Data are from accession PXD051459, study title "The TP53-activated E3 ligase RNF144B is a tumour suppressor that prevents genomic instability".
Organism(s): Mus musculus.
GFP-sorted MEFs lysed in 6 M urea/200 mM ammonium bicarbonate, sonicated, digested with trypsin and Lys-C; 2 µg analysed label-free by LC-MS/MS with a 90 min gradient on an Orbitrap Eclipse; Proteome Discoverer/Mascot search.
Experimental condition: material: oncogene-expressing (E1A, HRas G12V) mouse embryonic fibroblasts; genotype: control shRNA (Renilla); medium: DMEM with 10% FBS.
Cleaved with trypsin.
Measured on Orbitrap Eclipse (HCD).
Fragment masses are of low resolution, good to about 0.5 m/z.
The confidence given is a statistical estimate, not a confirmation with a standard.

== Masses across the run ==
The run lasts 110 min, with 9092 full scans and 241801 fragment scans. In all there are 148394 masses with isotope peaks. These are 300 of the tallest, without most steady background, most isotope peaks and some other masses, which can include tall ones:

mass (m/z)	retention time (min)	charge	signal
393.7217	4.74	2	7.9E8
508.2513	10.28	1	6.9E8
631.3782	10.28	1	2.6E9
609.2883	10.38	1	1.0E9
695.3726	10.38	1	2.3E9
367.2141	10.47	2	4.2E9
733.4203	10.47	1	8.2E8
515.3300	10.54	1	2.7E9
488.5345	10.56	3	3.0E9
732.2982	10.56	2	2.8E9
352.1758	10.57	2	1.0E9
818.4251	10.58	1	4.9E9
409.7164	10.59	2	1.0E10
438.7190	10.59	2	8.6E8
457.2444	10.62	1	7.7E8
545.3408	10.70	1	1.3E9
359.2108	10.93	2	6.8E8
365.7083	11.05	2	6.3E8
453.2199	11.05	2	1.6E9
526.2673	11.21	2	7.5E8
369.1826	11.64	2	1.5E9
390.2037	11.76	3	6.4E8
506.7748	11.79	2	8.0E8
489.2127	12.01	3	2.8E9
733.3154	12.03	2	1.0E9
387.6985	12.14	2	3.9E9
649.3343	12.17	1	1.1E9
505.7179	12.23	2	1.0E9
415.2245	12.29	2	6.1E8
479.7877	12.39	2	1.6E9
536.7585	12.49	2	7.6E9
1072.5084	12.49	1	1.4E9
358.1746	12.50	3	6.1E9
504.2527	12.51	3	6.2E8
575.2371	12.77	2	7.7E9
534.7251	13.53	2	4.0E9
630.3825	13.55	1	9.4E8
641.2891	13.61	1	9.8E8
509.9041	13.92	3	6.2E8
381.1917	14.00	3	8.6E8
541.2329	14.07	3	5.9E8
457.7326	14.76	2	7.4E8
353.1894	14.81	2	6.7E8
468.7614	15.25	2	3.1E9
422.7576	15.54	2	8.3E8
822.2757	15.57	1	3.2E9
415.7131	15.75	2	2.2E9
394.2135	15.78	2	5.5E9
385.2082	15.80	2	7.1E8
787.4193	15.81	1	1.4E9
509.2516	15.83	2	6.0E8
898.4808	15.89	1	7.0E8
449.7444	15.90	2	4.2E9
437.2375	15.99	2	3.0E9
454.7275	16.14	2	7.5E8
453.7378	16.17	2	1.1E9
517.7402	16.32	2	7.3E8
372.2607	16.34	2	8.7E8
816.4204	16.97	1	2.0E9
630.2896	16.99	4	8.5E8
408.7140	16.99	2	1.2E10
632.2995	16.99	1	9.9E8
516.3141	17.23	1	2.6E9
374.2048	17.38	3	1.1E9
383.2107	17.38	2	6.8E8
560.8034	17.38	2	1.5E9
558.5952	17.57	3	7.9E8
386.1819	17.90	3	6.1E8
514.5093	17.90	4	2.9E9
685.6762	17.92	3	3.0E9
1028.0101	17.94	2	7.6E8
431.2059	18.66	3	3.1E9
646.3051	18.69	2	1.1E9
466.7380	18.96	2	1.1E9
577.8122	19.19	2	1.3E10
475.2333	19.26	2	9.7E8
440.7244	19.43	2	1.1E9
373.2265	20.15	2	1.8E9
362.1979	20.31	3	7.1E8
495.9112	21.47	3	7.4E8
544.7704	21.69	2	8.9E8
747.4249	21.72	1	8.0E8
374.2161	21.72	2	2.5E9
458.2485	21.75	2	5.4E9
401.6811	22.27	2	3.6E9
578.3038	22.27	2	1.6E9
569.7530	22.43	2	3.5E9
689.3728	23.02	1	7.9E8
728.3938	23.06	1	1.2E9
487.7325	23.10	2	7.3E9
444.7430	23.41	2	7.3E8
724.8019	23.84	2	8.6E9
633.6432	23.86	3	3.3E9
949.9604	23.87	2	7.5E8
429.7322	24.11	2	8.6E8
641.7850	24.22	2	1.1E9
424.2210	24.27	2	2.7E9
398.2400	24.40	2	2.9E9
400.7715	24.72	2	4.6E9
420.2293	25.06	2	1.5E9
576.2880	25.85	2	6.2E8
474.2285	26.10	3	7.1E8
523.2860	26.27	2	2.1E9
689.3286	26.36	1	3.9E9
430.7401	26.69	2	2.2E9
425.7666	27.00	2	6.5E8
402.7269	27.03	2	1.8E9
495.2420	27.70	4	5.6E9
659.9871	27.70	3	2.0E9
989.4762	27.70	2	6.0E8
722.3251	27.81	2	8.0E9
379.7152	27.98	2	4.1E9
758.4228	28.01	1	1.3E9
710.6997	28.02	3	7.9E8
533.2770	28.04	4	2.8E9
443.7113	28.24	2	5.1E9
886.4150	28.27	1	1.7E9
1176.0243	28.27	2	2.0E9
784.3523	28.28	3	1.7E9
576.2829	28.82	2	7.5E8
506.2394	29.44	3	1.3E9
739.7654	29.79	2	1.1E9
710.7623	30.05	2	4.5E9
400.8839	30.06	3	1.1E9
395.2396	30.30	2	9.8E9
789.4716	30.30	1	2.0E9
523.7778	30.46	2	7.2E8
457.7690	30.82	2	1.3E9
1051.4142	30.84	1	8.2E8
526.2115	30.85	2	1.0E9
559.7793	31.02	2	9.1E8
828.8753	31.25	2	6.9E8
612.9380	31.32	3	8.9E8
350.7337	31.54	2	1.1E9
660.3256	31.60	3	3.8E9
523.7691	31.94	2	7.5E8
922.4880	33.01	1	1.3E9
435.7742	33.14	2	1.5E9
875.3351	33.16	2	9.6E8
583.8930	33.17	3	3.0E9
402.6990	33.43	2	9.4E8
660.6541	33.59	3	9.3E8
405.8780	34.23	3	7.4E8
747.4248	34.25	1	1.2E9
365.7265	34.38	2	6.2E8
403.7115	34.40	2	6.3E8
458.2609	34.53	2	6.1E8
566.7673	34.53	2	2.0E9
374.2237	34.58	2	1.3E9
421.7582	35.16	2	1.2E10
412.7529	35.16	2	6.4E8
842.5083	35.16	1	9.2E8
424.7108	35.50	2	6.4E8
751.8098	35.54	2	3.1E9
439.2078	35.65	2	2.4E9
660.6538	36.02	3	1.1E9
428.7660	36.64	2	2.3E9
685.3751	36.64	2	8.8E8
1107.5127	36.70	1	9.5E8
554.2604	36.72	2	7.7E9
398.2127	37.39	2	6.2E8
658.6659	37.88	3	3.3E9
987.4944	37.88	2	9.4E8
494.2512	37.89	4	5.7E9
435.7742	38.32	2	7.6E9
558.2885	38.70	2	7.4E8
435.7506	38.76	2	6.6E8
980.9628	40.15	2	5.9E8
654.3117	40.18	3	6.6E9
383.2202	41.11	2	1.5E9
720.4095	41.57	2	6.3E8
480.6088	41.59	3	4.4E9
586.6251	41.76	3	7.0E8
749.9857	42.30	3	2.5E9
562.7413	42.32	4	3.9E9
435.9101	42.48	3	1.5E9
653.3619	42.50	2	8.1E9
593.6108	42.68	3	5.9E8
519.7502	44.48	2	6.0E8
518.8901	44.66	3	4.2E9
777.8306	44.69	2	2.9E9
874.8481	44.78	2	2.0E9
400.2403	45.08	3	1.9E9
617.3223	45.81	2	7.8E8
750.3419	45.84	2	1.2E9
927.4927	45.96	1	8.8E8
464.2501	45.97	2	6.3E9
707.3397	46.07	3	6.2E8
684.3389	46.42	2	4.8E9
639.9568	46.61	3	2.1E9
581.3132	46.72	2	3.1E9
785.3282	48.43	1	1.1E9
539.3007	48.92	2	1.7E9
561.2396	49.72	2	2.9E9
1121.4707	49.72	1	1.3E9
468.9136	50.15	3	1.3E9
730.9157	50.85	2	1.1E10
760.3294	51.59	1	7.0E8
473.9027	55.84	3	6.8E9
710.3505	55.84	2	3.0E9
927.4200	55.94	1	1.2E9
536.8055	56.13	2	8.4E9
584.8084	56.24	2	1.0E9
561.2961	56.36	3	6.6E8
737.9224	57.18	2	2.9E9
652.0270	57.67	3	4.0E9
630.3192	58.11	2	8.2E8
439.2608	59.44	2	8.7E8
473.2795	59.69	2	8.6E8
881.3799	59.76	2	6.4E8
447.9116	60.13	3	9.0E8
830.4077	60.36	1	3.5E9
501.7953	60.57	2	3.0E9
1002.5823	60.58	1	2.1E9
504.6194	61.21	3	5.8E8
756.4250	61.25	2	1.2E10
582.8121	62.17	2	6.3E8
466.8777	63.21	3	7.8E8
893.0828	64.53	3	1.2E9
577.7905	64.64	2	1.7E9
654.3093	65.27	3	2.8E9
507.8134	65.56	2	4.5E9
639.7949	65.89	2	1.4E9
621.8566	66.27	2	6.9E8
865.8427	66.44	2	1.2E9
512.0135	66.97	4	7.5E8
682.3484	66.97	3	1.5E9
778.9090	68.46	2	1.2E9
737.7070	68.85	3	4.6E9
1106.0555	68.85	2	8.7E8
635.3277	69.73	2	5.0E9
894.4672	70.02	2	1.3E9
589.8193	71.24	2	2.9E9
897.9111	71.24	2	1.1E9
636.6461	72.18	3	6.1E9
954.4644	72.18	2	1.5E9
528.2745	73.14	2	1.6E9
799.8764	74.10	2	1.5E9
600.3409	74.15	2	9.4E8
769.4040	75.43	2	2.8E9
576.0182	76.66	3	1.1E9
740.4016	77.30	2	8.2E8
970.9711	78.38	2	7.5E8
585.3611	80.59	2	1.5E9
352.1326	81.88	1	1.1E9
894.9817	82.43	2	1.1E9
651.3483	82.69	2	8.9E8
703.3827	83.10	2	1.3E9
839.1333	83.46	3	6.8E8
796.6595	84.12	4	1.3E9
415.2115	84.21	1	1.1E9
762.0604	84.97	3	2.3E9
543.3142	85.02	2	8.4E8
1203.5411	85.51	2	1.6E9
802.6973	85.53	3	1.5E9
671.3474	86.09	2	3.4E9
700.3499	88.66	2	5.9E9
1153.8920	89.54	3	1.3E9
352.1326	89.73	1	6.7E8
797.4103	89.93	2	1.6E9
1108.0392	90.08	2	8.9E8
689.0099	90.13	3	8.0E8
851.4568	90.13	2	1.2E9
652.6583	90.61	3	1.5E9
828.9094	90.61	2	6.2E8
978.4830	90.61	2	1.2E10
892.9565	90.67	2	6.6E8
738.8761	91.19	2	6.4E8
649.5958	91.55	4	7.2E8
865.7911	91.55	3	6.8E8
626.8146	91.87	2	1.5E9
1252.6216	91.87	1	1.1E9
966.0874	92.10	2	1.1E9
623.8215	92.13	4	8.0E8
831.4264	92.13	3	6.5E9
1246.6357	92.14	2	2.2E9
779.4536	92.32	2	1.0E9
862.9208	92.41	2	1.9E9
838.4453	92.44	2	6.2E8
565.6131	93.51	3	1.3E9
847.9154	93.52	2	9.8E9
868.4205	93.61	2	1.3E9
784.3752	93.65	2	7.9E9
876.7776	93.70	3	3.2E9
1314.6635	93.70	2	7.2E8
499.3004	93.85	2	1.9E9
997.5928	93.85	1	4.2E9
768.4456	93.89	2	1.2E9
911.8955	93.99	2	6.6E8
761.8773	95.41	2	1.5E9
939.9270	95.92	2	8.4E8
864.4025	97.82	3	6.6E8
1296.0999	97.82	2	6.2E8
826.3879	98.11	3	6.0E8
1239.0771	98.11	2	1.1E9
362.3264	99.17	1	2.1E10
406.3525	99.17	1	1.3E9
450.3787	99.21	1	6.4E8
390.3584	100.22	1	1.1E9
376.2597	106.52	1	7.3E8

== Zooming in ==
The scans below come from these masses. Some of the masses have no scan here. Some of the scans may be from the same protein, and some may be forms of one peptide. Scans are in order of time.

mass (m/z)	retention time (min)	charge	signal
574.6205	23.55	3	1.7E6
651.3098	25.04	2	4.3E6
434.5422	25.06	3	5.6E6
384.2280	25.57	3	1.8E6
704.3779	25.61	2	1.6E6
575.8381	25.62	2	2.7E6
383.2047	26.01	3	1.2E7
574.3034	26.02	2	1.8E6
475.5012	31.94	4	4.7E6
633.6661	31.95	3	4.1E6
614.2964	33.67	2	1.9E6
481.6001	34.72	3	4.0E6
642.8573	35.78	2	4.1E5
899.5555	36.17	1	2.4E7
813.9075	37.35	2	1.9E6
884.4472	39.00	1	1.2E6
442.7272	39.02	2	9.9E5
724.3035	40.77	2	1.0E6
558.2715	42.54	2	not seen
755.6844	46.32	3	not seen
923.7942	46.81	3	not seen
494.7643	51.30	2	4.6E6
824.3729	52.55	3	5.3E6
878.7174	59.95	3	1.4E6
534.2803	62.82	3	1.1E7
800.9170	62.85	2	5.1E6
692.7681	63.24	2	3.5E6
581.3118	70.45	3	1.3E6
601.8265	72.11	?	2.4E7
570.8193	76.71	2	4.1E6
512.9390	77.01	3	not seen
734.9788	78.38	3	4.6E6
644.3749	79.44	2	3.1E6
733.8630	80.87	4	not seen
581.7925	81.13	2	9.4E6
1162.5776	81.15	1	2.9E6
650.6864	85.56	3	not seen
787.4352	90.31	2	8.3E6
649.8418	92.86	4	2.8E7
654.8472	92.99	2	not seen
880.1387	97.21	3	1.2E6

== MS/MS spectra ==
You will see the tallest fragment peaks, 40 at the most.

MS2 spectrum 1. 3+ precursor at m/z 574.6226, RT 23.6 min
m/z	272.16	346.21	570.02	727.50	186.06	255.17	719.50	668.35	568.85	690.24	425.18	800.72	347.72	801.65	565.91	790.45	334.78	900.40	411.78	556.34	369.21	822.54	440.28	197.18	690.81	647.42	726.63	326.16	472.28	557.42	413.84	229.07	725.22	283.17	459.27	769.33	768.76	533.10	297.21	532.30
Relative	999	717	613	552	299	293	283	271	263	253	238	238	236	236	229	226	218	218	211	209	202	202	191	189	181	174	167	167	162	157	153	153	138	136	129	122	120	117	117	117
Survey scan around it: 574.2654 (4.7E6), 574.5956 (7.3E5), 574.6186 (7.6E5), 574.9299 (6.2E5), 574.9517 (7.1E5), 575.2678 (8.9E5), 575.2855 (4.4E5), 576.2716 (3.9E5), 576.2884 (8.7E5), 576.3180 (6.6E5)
Putative peptide: ERPGTNSTGPGPMAPPR, probability 0.55
Assignments: 255.17 [y2-NH3], 272.16 [y2], 334.78 [y6^2], 369.21 [y3], 411.78 [y8^2], 568.85 [parent-H2O^3], 668.35 [y6], 725.22 [y7 or b7-NH3], 822.54 [y8], 900.40 [b9]

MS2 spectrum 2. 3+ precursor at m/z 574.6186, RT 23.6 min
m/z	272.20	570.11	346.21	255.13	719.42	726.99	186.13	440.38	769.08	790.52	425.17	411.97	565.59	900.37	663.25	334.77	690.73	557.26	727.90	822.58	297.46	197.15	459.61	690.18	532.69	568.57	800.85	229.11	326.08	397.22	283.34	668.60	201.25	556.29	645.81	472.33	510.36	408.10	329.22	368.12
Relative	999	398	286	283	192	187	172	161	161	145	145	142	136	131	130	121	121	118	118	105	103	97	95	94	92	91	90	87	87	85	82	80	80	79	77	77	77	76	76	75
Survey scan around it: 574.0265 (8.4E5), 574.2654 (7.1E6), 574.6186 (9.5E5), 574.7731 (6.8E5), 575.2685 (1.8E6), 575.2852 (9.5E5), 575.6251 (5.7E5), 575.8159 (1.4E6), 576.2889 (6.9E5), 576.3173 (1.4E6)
Putative peptide: no peptide assigned

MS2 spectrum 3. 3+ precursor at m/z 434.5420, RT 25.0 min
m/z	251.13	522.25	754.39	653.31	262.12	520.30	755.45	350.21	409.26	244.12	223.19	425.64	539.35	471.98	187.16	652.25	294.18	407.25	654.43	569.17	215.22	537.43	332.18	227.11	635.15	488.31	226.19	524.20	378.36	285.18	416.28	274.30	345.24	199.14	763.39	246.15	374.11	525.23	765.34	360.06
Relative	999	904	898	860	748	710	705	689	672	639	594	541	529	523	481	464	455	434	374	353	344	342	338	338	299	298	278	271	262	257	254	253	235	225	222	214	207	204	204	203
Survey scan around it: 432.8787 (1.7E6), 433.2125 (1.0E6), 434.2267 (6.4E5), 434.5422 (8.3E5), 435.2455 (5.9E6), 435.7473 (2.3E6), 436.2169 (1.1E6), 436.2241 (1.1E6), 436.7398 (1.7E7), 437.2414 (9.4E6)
Putative peptide: HLVGDQDQFDK, probability 0.99
Assignments: 223.19 [a2], 251.13 [b2], 262.12 [y2], 332.18 [b3-H2O], 350.21 [b3], 374.11 [b7-H2O^2], 407.25 [b4], 409.26 [y3], 522.25 [b5], 652.25 [y5], 765.34 [b7]

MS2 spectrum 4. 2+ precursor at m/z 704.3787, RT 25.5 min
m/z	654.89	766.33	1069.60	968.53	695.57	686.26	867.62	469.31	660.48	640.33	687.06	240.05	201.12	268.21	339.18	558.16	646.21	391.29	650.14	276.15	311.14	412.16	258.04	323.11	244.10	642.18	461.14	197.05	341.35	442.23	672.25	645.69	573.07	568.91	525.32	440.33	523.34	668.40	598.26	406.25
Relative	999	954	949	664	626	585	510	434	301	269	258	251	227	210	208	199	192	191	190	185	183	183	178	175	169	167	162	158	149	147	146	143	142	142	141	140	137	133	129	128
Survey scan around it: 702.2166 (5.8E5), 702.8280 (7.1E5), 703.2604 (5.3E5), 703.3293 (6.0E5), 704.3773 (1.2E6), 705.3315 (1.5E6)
Putative peptide: VPAATTTPAEGPPAK, probability 0.99
Assignments: 197.05 [b2], 201.12 [y2-NH3], 240.05 [a3], 268.21 [b3], 311.14 [a4], 339.18 [b4], 412.16 [y4 or a5], 440.33 [b5], 469.31 [y5], 523.34 [b6-H2O], 598.26 [y6], 654.89 [y14^2], 695.57 [parent-H2O^2], 766.33 [y8], 867.62 [y9], 968.53 [y10], 1069.60 [y11]

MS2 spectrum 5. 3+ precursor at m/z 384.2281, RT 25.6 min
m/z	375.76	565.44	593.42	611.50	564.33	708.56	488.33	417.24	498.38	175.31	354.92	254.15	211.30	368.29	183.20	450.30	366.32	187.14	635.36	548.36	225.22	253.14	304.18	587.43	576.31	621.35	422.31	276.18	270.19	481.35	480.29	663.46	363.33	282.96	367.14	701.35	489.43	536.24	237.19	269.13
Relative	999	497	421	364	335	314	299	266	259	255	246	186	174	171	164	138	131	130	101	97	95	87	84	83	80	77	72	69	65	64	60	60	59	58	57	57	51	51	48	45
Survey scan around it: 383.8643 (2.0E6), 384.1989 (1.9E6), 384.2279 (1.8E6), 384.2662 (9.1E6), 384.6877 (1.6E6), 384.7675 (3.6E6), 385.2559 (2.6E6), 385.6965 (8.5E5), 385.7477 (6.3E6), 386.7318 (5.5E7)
Putative peptide: RPPVNVAIER, probability 0.99
Assignments: 237.19 [b2-NH3], 254.15 [b2], 282.96 [b5^2], 304.18 [y2], 417.24 [y3], 422.31 [a4], 450.30 [b4], 488.33 [y4], 489.43 [y4 iso1], 564.33 [b5], 587.43 [y5], 663.46 [b6], 701.35 [y6]

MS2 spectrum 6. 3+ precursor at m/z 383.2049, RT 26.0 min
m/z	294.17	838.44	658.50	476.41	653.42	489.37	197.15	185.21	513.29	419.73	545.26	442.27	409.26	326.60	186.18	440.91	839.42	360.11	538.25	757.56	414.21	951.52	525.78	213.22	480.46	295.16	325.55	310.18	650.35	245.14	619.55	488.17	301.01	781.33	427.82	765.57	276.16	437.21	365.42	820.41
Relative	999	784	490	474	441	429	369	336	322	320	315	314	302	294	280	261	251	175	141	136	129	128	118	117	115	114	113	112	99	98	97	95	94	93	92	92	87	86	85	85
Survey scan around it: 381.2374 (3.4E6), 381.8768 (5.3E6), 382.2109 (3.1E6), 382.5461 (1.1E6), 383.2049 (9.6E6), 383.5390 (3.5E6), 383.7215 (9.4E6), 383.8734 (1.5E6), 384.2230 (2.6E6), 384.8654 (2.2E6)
Putative peptide: PVLGKDEDFK, probability 0.99
Assignments: 197.15 [b2], 276.16 [y2-H2O], 294.17 [y2], 310.18 [b3], 409.26 [y3], 419.73 [y7^2], 427.82 [b8^2], 476.41 [y8^2], 525.78 [y9^2], 538.25 [y4], 653.42 [y5], 781.33 [y6], 820.41 [y7-H2O], 838.44 [y7], 839.42 [y7 iso1], 951.52 [y8]

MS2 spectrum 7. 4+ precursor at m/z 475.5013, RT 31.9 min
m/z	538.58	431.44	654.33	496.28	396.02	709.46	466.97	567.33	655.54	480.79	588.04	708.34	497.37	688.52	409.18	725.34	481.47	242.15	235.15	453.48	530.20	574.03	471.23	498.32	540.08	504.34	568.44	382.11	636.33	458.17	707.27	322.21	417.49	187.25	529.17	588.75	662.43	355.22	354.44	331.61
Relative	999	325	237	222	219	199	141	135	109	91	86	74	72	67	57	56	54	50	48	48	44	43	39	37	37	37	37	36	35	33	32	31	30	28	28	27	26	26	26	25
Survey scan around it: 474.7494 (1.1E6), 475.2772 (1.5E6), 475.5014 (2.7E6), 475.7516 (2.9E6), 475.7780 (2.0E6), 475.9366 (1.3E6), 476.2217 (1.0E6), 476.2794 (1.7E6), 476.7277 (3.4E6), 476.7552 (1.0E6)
Putative peptide: RPLHSAQAVDVASASSFR, probability 0.99
Assignments: 322.21 [y2], 396.02 [b7^2], 409.18 [y3], 431.44 [b8^2], 480.79 [b9^2], 496.28 [y4], 497.37 [y4 iso1], 504.34 [b4], 538.58 [b10^2], 567.33 [y5], 568.44 [y5 iso1], 588.04 [b11^2], 636.33 [y6-H2O], 654.33 [y6], 662.43 [b6], 708.34 [y7-NH3], 725.34 [y7]

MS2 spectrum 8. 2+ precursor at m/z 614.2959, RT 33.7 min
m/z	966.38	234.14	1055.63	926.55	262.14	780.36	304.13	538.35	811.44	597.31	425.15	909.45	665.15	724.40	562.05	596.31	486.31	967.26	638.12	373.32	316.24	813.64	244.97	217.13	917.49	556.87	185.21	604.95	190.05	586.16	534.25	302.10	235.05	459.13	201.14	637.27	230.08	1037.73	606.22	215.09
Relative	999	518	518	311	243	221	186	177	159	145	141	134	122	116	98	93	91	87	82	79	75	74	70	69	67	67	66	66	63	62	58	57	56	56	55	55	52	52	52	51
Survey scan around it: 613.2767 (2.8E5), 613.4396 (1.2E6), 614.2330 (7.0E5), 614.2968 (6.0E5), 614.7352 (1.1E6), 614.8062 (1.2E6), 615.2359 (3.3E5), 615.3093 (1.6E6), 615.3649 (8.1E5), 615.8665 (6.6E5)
Putative peptide: TAEDSSVLYSR, probability 0.99
Assignments: 262.14 [y2], 302.10 [b3], 425.15 [y3], 486.31 [b5-H2O], 538.35 [y4], 637.27 [y5], 724.40 [y6], 811.44 [y7], 909.45 [y8-NH3], 926.55 [y8], 966.38 [b9], 967.26 [b9 iso1], 1055.63 [y9]

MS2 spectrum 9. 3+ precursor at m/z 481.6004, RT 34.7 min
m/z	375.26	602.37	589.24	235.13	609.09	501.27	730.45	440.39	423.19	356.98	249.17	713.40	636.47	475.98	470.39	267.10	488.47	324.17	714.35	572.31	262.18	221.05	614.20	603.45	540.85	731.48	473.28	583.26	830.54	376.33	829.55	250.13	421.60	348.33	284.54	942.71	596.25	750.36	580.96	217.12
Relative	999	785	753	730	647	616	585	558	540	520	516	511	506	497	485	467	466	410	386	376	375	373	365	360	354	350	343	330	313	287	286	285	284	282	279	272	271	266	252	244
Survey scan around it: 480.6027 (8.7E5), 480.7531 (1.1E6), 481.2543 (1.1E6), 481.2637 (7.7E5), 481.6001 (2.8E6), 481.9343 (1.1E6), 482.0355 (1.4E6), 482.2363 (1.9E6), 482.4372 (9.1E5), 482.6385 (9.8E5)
Putative peptide: EHPHIVQNLLSR, probability 0.99
Assignments: 249.17 [b2-H2O], 262.18 [y2], 267.10 [b2], 348.33 [b6-H2O^2], 375.26 [y3], 376.33 [y3 iso1], 421.60 [b7^2], 475.98 [parent-H2O^3], 488.47 [y4], 501.27 [b4], 589.24 [y10^2], 596.25 [b5-H2O], 602.37 [y5], 603.45 [y5 iso1], 713.40 [b6], 730.45 [y6], 731.48 [y6 iso1], 829.55 [y7], 942.71 [y8]

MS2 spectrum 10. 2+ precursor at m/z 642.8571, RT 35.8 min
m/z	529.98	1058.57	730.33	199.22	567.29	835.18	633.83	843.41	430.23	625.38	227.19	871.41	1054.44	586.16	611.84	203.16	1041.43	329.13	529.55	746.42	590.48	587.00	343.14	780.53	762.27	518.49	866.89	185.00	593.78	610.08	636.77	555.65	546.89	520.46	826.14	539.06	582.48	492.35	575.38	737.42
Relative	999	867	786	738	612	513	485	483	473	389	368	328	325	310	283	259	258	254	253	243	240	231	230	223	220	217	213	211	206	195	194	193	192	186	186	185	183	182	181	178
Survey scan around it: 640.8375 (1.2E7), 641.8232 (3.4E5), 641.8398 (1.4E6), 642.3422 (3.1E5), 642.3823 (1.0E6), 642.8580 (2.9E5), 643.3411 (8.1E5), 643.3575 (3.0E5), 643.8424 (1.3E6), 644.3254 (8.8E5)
Putative peptide: LLSQLYHSPAR, probability 0.99
Assignments: 199.22 [a2], 227.19 [b2], 343.14 [y3], 430.23 [y4], 520.46 [b9^2], 529.98 [y9^2], 567.29 [y5], 586.16 [y10^2], 633.83 [parent-H2O^2], 730.33 [y6], 843.41 [y7], 1041.43 [y9-NH3], 1058.57 [y9]

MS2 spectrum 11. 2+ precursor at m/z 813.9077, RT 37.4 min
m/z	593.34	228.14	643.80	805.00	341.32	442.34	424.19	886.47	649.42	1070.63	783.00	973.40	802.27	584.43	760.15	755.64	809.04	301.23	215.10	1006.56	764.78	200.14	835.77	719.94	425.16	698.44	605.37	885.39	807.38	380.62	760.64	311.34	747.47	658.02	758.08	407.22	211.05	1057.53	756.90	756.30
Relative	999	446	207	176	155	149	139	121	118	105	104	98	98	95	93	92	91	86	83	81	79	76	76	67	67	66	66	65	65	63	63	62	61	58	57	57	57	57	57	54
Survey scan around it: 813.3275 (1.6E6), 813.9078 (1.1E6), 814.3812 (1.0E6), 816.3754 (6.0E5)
Putative peptide: LNITPN[Deamidated]SGATGNNAGPK, probability 0.95
Assignments: 200.14 [a2], 211.05 [b2-NH3], 228.14 [b2], 301.23 [y3], 341.32 [b3], 424.19 [b4-H2O], 442.34 [b4], 584.43 [y13-H2O^2], 593.34 [y13^2], 643.80 [y14^2], 805.00 [parent-H2O^2], 886.47 [y10], 973.40 [y11]

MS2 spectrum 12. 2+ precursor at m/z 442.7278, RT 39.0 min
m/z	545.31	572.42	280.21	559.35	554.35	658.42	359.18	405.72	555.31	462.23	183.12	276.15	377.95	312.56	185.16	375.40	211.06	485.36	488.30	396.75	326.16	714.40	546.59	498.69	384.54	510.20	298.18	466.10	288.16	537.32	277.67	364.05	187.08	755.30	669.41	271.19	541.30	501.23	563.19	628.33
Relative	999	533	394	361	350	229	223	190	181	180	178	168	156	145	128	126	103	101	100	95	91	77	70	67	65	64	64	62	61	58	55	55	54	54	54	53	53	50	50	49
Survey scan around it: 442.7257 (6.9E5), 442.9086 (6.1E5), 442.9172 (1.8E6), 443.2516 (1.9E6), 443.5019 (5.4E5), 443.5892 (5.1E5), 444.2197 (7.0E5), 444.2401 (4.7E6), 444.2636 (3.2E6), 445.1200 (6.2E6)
Putative peptide: [Gln->pyro-Glu]-QVDPSVTR, probability 0.98
Assignments: 183.12 [a2], 211.06 [b2], 271.19 [y5-H2O^2], 276.15 [y2], 280.21 [y5^2], 298.18 [a3], 326.16 [b3], 375.40 [y3], 462.23 [y4], 510.20 [b5], 541.30 [y5-H2O], 559.35 [y5]

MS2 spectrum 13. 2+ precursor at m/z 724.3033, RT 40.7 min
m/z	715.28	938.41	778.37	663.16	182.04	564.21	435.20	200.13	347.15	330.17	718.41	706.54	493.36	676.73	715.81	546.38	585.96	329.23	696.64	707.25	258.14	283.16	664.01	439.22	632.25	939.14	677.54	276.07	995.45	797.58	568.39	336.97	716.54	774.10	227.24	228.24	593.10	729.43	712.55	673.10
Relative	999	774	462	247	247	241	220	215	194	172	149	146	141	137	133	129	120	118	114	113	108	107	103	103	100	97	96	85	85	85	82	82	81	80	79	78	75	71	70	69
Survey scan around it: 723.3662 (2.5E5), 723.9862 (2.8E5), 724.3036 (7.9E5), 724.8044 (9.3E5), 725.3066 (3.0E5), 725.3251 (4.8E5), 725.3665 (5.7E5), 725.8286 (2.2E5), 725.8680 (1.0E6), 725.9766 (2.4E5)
Putative peptide: QAFYC[Carbamidomethyl]DVEC[Carbamidomethyl]QK, probability 0.99
Assignments: 182.04 [b2-H2O], 200.13 [b2], 258.14 [y2-NH3], 329.23 [b3-H2O], 330.17 [b3-NH3], 347.15 [b3], 435.20 [y3], 493.36 [b4-NH3], 564.21 [y4], 715.28 [parent-H2O^2], 778.37 [y6], 938.41 [y7], 995.45 [b8-H2O]

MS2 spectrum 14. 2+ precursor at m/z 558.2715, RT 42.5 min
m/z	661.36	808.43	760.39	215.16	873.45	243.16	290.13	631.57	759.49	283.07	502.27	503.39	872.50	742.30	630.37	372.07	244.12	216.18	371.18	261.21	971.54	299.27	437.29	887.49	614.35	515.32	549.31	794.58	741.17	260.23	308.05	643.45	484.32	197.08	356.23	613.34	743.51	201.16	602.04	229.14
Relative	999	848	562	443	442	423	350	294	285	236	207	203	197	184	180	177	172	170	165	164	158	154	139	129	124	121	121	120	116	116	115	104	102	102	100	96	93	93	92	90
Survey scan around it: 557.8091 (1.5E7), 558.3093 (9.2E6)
Putative peptide: GSYFGTENLK, probability 0.95
Assignments: 243.16 [y2-NH3], 260.23 [y2], 290.13 [b3-H2O], 308.05 [b3], 356.23 [y3-H2O], 437.29 [b4-H2O], 549.31 [parent-H2O^2], 613.34 [b6], 661.36 [y6], 742.30 [b7], 808.43 [y7], 971.54 [y8]

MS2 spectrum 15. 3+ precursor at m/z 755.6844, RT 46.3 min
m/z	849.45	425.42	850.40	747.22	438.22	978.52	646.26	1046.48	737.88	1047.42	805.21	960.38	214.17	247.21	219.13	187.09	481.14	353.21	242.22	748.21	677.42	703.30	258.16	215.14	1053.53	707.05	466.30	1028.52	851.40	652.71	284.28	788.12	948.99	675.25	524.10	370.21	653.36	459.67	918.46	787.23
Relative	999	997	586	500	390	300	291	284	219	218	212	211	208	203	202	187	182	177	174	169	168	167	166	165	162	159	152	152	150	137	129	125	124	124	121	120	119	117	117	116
Putative peptide: QLQC[Carbamidomethyl]C[Carbamidomethyl]DLAGLQEPGEQPGHK, probability 0.99
Assignments: 214.17 [a2], 242.22 [b2], 284.28 [y2], 353.21 [b3-NH3], 370.21 [b3], 425.42 [y8^2], 438.22 [y4], 677.42 [y6-H2O], 787.23 [b6-H2O], 805.21 [b6], 849.45 [y8], 918.46 [b7], 978.52 [y9], 1028.52 [b9-H2O], 1046.48 [b9], 1047.42 [b9 iso1]

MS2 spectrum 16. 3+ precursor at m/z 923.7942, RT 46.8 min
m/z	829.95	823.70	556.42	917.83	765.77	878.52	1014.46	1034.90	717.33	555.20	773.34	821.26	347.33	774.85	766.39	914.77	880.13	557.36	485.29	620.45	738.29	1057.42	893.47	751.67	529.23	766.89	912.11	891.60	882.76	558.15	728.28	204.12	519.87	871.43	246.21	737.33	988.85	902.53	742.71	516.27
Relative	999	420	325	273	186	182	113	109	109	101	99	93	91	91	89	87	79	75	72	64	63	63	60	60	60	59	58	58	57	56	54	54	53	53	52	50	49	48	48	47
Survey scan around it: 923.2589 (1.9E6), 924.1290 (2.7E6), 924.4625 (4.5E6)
Putative peptide: RSEAEEAITSFN[Deamidated]GHKPPGSSEPITVK, probability 0.40
Assignments: 246.21 [y2], 347.33 [y3], 555.20 [b5-H2O], 556.42 [y11^2], 620.45 [y12^2], 717.33 [y14^2], 765.77 [b14^2], 773.34 [y7 or b7], 774.85 [y15^2], 821.26 [b15-H2O^2 or b15-NH3^2], 829.95 [b15^2], 878.52 [b16^2], 1014.46 [y10], 1034.90 [y20^2], 1057.42 [b10-NH3]

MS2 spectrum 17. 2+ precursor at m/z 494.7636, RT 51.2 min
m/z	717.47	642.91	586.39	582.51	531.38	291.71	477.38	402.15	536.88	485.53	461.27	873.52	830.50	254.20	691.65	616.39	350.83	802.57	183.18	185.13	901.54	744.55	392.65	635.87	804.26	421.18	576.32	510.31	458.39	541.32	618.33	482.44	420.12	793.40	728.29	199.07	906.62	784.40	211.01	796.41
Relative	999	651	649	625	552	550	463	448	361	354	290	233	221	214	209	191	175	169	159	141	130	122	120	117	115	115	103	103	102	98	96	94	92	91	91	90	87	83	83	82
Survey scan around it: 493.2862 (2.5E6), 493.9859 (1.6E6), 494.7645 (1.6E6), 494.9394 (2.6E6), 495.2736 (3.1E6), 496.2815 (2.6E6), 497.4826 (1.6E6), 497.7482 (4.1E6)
Putative peptide: GTLWEGGIR, probability 0.85
Assignments: 254.20 [b3-H2O], 402.15 [y4], 458.39 [b4], 485.53 [parent-H2O^2], 531.38 [y5], 717.47 [y6], 796.41 [b8-H2O], 830.50 [y7]

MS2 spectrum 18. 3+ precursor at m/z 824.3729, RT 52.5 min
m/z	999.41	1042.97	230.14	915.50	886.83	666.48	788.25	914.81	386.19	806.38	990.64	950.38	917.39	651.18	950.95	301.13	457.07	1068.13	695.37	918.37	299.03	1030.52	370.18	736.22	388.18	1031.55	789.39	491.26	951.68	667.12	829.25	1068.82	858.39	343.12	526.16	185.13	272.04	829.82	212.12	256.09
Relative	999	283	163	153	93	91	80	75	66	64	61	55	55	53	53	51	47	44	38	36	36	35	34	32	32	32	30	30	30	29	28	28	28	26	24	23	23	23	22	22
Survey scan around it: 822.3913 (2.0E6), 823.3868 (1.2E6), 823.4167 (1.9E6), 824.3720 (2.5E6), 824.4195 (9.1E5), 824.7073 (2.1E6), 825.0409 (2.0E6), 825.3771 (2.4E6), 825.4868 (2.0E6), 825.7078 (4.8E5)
Putative peptide: SAAASSPAGGGGEAQELLEHC[Carbamidomethyl]GVC[Carbamidomethyl]R, probability 0.99
Assignments: 212.12 [b3-H2O], 230.14 [b3], 301.13 [b4], 370.18 [b5-H2O], 388.18 [b5], 491.26 [y4], 651.18 [y5], 666.48 [y19^3], 788.25 [y6], 789.39 [y6 iso1], 886.83 [y16^2], 914.81 [y17^2], 917.39 [y7], 918.37 [y7 iso1], 950.38 [y18^2], 999.41 [y19^2], 1030.52 [y8]

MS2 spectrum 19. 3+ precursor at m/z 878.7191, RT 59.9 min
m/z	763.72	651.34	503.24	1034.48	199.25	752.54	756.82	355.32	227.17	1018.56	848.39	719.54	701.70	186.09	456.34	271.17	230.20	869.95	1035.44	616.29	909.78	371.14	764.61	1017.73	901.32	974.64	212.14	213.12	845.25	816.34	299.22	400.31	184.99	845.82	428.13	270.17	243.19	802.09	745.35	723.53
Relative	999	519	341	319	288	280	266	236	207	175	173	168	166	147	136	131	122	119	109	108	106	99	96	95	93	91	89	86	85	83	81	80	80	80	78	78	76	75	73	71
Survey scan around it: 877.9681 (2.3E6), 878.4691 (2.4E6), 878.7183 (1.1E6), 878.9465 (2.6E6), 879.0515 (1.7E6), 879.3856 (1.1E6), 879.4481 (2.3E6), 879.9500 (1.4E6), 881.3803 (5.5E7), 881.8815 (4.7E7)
Putative peptide: GGALEGDSEESVSSN[Deamidated]GGHFAELPC[Carbamidomethyl]AR, probability 0.80
Assignments: 186.09 [b3], 271.17 [a4], 299.22 [b4], 428.13 [b5], 503.24 [y4], 616.29 [y5], 745.35 [y6], 752.54 [y14^2], 802.09 [y15^2], 816.34 [y7 or b9], 845.25 [y16^2], 909.78 [y17^2 or b19^2], 974.64 [y18^2]

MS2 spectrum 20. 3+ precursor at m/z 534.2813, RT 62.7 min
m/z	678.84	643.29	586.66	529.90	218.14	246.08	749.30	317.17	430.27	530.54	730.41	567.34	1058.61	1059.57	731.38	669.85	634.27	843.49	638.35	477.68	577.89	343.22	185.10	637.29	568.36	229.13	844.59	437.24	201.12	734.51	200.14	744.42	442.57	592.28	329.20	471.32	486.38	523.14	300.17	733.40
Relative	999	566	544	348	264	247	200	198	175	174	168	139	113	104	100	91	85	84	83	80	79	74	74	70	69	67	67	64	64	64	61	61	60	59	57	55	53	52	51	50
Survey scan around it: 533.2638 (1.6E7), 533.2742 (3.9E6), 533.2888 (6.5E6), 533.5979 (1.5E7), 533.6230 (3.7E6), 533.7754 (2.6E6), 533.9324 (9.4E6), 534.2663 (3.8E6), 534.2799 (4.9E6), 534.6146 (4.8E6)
Against scan 10, the neutral mass is about 316.12 Da heavier. The peaks in common include scan 10's y3, y5, y6, y7, y9 and y9^2.
Putative peptide: NMALLSQLYHSPAR, probability 0.99
Assignments: 218.14 [a2], 246.08 [b2], 300.17 [b3-NH3], 317.17 [b3], 343.22 [y3], 430.27 [y4 or b4], 486.38 [y8^2], 529.90 [y9^2], 567.34 [y5], 568.36 [y5 iso1], 586.66 [y10^2 or b10^2], 643.29 [y11^2], 678.84 [b12^2 or y12^2], 730.41 [y6], 731.38 [y6 iso1], 843.49 [y7], 1058.61 [y9]

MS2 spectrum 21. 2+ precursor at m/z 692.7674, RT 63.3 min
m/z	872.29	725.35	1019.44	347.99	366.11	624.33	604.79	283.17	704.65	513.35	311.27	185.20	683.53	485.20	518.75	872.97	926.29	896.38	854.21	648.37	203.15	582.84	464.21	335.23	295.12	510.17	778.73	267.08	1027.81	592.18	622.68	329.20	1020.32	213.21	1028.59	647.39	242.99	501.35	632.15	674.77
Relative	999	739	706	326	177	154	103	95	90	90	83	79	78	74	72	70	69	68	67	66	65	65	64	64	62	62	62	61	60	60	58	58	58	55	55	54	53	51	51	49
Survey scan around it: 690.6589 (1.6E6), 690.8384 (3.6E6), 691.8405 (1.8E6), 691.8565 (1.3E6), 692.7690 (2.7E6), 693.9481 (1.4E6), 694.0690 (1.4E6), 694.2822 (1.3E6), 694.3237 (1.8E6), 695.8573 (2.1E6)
Putative peptide: DSYFFTC[Carbamidomethyl]EC[Carbamidomethyl]R, probability 0.99
Assignments: 185.20 [b2-H2O], 203.15 [b2], 335.23 [y2], 366.11 [b3], 464.21 [y3], 485.20 [a4], 513.35 [b4], 624.33 [y4], 725.35 [y5], 872.29 [y6], 1019.44 [y7], 1020.32 [y7 iso1]

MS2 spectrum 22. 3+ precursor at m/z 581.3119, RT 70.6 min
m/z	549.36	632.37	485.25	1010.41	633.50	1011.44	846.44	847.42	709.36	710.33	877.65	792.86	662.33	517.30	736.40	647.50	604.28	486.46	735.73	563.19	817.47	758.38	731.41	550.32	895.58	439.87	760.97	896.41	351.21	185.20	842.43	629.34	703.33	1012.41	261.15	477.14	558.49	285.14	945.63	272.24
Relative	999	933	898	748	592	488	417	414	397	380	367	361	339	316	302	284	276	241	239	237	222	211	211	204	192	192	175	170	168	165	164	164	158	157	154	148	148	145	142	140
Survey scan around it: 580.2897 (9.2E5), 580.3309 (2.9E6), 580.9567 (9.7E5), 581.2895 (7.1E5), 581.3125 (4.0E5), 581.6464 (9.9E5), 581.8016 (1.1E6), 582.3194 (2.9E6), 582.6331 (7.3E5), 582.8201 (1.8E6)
Putative peptide: DRLQQELTEAQAALR, probability 0.90
Assignments: 272.24 [b2], 558.49 [y5], 629.34 [y6], 735.73 [y13^2], 758.38 [y7], 842.43 [y8-NH3]

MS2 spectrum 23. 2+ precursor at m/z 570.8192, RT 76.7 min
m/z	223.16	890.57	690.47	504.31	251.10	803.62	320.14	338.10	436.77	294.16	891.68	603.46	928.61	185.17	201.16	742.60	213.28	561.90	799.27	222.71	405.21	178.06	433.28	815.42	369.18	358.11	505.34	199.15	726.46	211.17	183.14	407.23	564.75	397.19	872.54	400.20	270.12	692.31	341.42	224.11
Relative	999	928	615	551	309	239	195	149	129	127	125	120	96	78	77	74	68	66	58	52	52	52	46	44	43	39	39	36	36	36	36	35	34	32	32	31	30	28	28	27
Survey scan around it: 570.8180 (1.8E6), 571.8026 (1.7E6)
Putative peptide: SYSISVPIFK, probability 0.99
Assignments: 223.16 [a2], 251.10 [b2], 294.16 [y2], 320.14 [b3-H2O], 338.10 [b3], 407.23 [y3], 433.28 [b4-H2O], 436.77 [y8-H2O^2], 504.31 [y4], 505.34 [y4 iso1], 561.90 [parent-H2O^2], 603.46 [y5], 690.47 [y6], 803.62 [y7], 872.54 [y8-H2O], 890.57 [y8], 891.68 [y8 iso1]

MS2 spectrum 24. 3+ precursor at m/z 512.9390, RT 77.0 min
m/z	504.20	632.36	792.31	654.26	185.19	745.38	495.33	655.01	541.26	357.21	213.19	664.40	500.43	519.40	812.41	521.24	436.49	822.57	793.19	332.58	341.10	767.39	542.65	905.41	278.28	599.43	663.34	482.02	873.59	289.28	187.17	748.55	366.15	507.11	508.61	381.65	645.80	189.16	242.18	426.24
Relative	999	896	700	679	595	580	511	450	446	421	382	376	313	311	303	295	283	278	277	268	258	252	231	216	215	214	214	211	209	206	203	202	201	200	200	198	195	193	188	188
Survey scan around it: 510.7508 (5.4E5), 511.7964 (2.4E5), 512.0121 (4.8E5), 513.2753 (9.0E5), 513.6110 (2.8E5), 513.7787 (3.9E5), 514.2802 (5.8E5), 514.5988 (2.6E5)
Putative peptide: REAFC[Carbamidomethyl]QLLQLMK, probability 0.99
Assignments: 278.28 [y2], 332.58 [b5^2], 357.21 [b3], 504.20 [b4], 507.11 [parent-H2O^3], 519.40 [y4], 632.36 [y5], 664.40 [b5], 745.38 [y6], 792.31 [b6], 793.19 [b6 iso1], 873.59 [y7], 905.41 [b7]

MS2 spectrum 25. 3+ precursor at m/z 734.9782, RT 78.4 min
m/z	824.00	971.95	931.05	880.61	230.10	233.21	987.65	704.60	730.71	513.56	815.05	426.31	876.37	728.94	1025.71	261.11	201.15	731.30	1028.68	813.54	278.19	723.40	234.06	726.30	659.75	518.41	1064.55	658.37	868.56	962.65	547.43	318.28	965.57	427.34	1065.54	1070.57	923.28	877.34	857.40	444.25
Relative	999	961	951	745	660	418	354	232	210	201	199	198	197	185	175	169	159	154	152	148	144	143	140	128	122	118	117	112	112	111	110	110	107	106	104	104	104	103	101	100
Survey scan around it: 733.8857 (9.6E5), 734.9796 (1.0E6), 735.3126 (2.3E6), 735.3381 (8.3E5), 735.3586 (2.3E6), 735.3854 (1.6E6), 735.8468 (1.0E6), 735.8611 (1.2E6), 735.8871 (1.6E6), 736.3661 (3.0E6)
Putative peptide: DNLTLWTSDMQGDGEEQNK plus a sodium ion in place of a proton (+21.982 Da), site not determined, probability 0.90
Assignments: 230.10 [b2], 261.11 [y2], 426.31 [b4-H2O], 444.25 [b4], 513.56 [y9^2], 518.41 [y4], 726.30 [b6-NH3], 728.94 [parent-H2O^3], 730.71 [y13^2], 815.05 [y14-H2O^2], 824.00 [y14^2], 880.61 [y15^2], 931.05 [y16^2], 971.95 [b17^2], 987.65 [y17^2]

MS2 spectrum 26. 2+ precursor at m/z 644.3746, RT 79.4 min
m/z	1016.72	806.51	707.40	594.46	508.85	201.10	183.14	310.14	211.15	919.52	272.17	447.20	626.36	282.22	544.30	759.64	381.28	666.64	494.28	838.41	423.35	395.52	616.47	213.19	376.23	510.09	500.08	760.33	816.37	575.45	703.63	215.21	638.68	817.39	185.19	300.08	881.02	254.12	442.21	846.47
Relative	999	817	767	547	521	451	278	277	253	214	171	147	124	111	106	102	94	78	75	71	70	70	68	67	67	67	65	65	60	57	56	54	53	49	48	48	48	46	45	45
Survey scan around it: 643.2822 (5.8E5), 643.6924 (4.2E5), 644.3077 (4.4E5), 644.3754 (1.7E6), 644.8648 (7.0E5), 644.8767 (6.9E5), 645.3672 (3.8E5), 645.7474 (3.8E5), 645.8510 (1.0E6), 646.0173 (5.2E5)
Putative peptide: SIAPIVIFASNR, probability 0.99
Assignments: 183.14 [b2-H2O], 201.10 [b2], 254.12 [b3-H2O], 272.17 [b3], 376.23 [y3], 447.20 [y4], 508.85 [y9^2], 544.30 [y10^2], 594.46 [y5], 707.40 [y6], 806.51 [y7], 919.52 [y8], 1016.72 [y9]

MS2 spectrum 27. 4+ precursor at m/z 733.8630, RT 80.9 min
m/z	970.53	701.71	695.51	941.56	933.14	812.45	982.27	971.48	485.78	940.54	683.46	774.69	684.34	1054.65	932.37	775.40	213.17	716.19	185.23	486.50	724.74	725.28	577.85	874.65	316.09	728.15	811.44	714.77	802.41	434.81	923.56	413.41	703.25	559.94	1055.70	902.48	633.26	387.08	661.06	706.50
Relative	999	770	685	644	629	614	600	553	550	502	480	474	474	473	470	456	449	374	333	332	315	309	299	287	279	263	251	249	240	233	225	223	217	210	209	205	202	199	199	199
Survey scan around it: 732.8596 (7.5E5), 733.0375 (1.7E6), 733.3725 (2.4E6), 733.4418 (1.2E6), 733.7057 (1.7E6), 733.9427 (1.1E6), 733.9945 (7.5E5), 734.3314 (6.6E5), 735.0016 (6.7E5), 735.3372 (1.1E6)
Putative peptide: IMNHEDHLQFPADVTDVPASAQDLIR, probability 0.90
Assignments: 485.78 [y9^2], 559.94 [b9^2], 633.26 [b10^2], 774.69 [b13^2], 802.41 [y7], 923.56 [b16-H2O^2], 932.37 [b16^2], 940.54 [y25^3], 970.53 [y9], 971.48 [y9 iso1], 982.27 [b17^2]

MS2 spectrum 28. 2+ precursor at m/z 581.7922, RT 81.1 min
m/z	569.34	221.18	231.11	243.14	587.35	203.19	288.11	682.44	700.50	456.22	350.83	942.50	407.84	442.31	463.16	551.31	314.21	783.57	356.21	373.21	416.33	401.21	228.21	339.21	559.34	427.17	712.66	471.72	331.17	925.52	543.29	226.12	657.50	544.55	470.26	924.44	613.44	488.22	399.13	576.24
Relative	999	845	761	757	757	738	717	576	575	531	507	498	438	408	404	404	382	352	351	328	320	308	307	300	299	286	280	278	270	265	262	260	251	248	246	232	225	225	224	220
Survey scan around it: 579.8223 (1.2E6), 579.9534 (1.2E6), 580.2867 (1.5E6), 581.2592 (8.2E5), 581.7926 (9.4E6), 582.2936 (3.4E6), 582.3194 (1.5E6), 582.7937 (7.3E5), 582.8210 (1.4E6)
Putative peptide: TEGLSVLNQAM, probability 0.99
Assignments: 203.19 [a2 or y2-H2O], 221.18 [y2], 231.11 [b2], 288.11 [b3], 331.17 [y3-H2O], 373.21 [a4], 401.21 [b4], 463.16 [y4], 470.26 [b5-H2O], 488.22 [b5], 559.34 [a6 or y5-NH3], 569.34 [b6-H2O], 576.24 [y5], 587.35 [b6], 682.44 [b7-H2O], 700.50 [b7], 924.44 [b9-H2O], 925.52 [b9-NH3], 942.50 [b9]

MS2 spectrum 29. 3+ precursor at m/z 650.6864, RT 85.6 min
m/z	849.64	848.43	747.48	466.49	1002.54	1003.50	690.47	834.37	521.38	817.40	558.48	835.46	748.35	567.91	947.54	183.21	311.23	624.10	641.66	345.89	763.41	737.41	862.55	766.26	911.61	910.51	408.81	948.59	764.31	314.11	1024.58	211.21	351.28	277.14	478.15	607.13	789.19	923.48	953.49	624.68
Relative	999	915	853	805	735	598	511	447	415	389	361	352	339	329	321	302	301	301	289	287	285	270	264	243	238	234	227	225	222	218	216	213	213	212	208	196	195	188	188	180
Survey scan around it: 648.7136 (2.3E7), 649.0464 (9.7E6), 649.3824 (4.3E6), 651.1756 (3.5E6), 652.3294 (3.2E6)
Putative peptide: PLPVNPTDPAVTGPDIFAK isolated at M+1, probability 0.90
Assignments: 183.21 [a2], 211.21 [b2], 345.89 [y6^2], 466.49 [b9^2], 478.15 [y4], 521.38 [b5], 558.48 [y11^2], 690.47 [y6], 747.48 [y7], 748.35 [y7 iso1], 834.37 [b8], 848.43 [y8], 947.54 [y9], 948.59 [y9 iso1], 1002.54 [b10], 1003.50 [b10 iso1]

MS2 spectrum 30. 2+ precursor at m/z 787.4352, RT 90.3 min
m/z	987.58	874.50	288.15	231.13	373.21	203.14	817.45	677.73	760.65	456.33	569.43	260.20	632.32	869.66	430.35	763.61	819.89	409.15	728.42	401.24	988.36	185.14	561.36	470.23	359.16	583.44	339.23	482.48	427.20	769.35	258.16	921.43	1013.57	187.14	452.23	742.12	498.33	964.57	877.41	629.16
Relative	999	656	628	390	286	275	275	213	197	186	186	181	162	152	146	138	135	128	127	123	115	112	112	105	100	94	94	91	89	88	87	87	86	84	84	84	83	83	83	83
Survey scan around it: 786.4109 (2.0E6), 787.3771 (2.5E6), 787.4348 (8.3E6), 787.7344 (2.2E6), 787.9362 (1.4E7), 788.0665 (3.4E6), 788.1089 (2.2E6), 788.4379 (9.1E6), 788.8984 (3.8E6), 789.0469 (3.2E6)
Compared with scan 28, the neutral mass is about 411.29 Da heavier. Recurring here: scan 28's b2, b3 and b4. Moved by the same mass: scan 28's y2 to 632.32 (y6 here), y4 to 874.50 (y8 here), y5 to 987.58 (y9 here).
Putative peptide: TEGLSVLNQAMAVIK, probability 0.99
Assignments: 203.14 [a2], 231.13 [b2], 260.20 [y2], 288.15 [b3], 359.16 [y3], 373.21 [a4], 401.24 [b4], 430.35 [y4], 470.23 [b5-H2O], 561.36 [y5], 632.32 [y6], 874.50 [y8], 987.58 [y9], 1013.57 [b10]

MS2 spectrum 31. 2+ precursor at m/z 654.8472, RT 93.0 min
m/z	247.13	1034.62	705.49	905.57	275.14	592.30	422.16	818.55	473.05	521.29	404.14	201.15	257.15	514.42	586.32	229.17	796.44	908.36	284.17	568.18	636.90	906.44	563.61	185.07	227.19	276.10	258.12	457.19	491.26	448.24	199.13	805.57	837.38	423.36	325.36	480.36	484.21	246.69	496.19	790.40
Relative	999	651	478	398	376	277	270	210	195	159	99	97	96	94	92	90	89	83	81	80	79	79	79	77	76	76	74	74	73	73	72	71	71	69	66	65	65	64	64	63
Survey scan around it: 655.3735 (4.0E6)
Putative peptide: [Gln->pyro-Glu]-QQHNTLLSEKK, probability 0.95
Assignments: 257.15 [y2-H2O], 275.14 [y2], 404.14 [y3], 586.32 [y5-H2O], 592.30 [b5], 705.49 [b6], 818.55 [y7 or b7], 905.57 [b8], 906.44 [b8 iso1], 1034.62 [b9]

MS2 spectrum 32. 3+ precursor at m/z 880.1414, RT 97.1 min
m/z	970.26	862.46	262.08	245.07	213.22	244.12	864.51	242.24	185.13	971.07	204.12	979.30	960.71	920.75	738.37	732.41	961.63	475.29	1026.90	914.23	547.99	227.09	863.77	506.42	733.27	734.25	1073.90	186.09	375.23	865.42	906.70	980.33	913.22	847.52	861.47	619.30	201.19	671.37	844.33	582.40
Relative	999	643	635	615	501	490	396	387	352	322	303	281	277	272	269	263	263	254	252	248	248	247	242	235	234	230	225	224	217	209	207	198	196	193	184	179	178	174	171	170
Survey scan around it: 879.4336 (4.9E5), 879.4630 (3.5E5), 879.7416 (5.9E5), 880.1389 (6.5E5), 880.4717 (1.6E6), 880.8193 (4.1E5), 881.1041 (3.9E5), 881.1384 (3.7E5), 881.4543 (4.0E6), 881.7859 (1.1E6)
Putative peptide: IVTYAGELLLQGVHDDVDIVLLQD, probability 0.90
Assignments: 185.13 [a2], 213.22 [b2], 245.07 [y2-NH3], 262.08 [y2], 375.23 [y3], 847.52 [b8], 960.71 [b9], 970.26 [b18^2], 1026.90 [b19^2]

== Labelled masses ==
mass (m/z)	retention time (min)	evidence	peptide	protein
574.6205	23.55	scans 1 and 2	ERPGTNSTGPGPMAPPR (uncertain)	Trim28, if the peptide is right
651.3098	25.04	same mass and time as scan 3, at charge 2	HLVGDQDQFDK	Rnpep
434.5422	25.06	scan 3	HLVGDQDQFDK	Rnpep
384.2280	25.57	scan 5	RPPVNVAIER	Rpp30
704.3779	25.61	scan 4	VPAATTTPAEGPPAK	Cdc42bpg
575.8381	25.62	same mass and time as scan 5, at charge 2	RPPVNVAIER	Rpp30
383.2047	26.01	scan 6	PVLGKDEDFK	Eprs1
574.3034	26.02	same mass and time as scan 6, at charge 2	PVLGKDEDFK	Eprs1
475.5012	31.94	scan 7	RPLHSAQAVDVASASSFR	Rnpep
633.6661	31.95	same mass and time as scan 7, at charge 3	RPLHSAQAVDVASASSFR	Rnpep
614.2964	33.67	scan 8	TAEDSSVLYSR	Eprs1
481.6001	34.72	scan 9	EHPHIVQNLLSR	Arsb
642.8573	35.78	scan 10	LLSQLYHSPAR	Elavl1
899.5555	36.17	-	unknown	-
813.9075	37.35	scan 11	LNITPN[Deamidated]SGATGNNAGPK	Ndrg1
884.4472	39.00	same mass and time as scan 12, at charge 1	[Gln->pyro-Glu]-QVDPSVTR	Memo1
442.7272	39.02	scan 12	[Gln->pyro-Glu]-QVDPSVTR	Memo1
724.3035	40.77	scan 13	QAFYC[Carbamidomethyl]DVEC[Carbamidomethyl]QK	Smyd2
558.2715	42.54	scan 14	GSYFGTENLK	Nxf1
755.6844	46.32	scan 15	QLQC[Carbamidomethyl]C[Carbamidomethyl]DLAGLQEPGEQPGHK	Wdr4
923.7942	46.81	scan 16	RSEAEEAITSFN[Deamidated]GHKPPGSSEPITVK (only a guess)	Elavl1, if the peptide is right
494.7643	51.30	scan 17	GTLWEGGIR	Arsb
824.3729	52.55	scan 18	SAAASSPAGGGGEAQELLEHC[Carbamidomethyl]GVC[Carbamidomethyl]R	Trim28
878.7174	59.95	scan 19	GGALEGDSEESVSSN[Deamidated]GGHFAELPC[Carbamidomethyl]AR (uncertain)	Hspbap1, if the peptide is right
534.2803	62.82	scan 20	NMALLSQLYHSPAR	Elavl1
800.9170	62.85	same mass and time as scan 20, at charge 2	NMALLSQLYHSPAR	Elavl1
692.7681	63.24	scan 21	DSYFFTC[Carbamidomethyl]EC[Carbamidomethyl]R	Smyd2
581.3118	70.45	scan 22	DRLQQELTEAQAALR	Cdc42bpg
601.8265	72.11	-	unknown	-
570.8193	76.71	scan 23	SYSISVPIFK	Hdlbp
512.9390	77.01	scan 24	REAFC[Carbamidomethyl]QLLQLMK	Inppl1
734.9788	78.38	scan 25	DNLTLWTSDMQGDGEEQNK with a sodium ion in place of a proton (+21.982 Da) (unlocalised)	Ywhae
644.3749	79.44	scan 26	SIAPIVIFASNR	Ruvbl1
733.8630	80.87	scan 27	IMNHEDHLQFPADVTDVPASAQDLIR	Cdc42bpg
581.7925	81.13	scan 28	TEGLSVLNQAM	Eif2s1
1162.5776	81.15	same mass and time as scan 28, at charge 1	TEGLSVLNQAM	Eif2s1
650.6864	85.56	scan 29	PLPVNPTDPAVTGPDIFAK isolated at M+1	Ptpn23
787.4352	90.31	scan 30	TEGLSVLNQAMAVIK	Eif2s1
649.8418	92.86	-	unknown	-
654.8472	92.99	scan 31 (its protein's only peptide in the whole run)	[Gln->pyro-Glu]-QQHNTLLSEKK	Mgat4f (rests on one peptide)
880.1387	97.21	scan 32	IVTYAGELLLQGVHDDVDIVLLQD	Abracl

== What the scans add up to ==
- Scans 3 and 7: 2 peptides of Aminopeptidase B (Rnpep, Q8VCT3). These scans cover residues 15-32 and 426-436 of its 650 residues.
- Scans 4, 22 and 27: 3 peptides of Serine/threonine-protein kinase MRCK gamma (Cdc42bpg, Q80UW5). These scans cover residues 288-313, 493-507 and 860-874 of its 1551 residues.
- Scans 6 and 8: 2 peptides of Bifunctional glutamate/proline--tRNA ligase (Eprs1, Q8CGC7). These scans cover residues 633-642 and 746-756 of its 1512 residues.
- Scans 9 and 17: 2 peptides of Arylsulfatase B (Arsb, P50429). These scans cover residues 320-328 and 491-502 of its 534 residues.
- Scans 10 and 20: 2 peptides of ELAV-like protein 1 (Elavl1, P70372). These scans cover residues 192-205 of its 326 residues. Scan 16 may belong here too.
- Scans 13 and 21: 2 peptides of N-lysine methyltransferase SMYD2 (Smyd2, Q8R5A0). These scans cover residues 70-80 and 256-265 of its 433 residues.
- Scans 28 and 30: 2 peptides of Eukaryotic translation initiation factor 2 subunit 1 (Eif2s1, Q6ZWX6). These scans cover residues 245-259 of its 315 residues.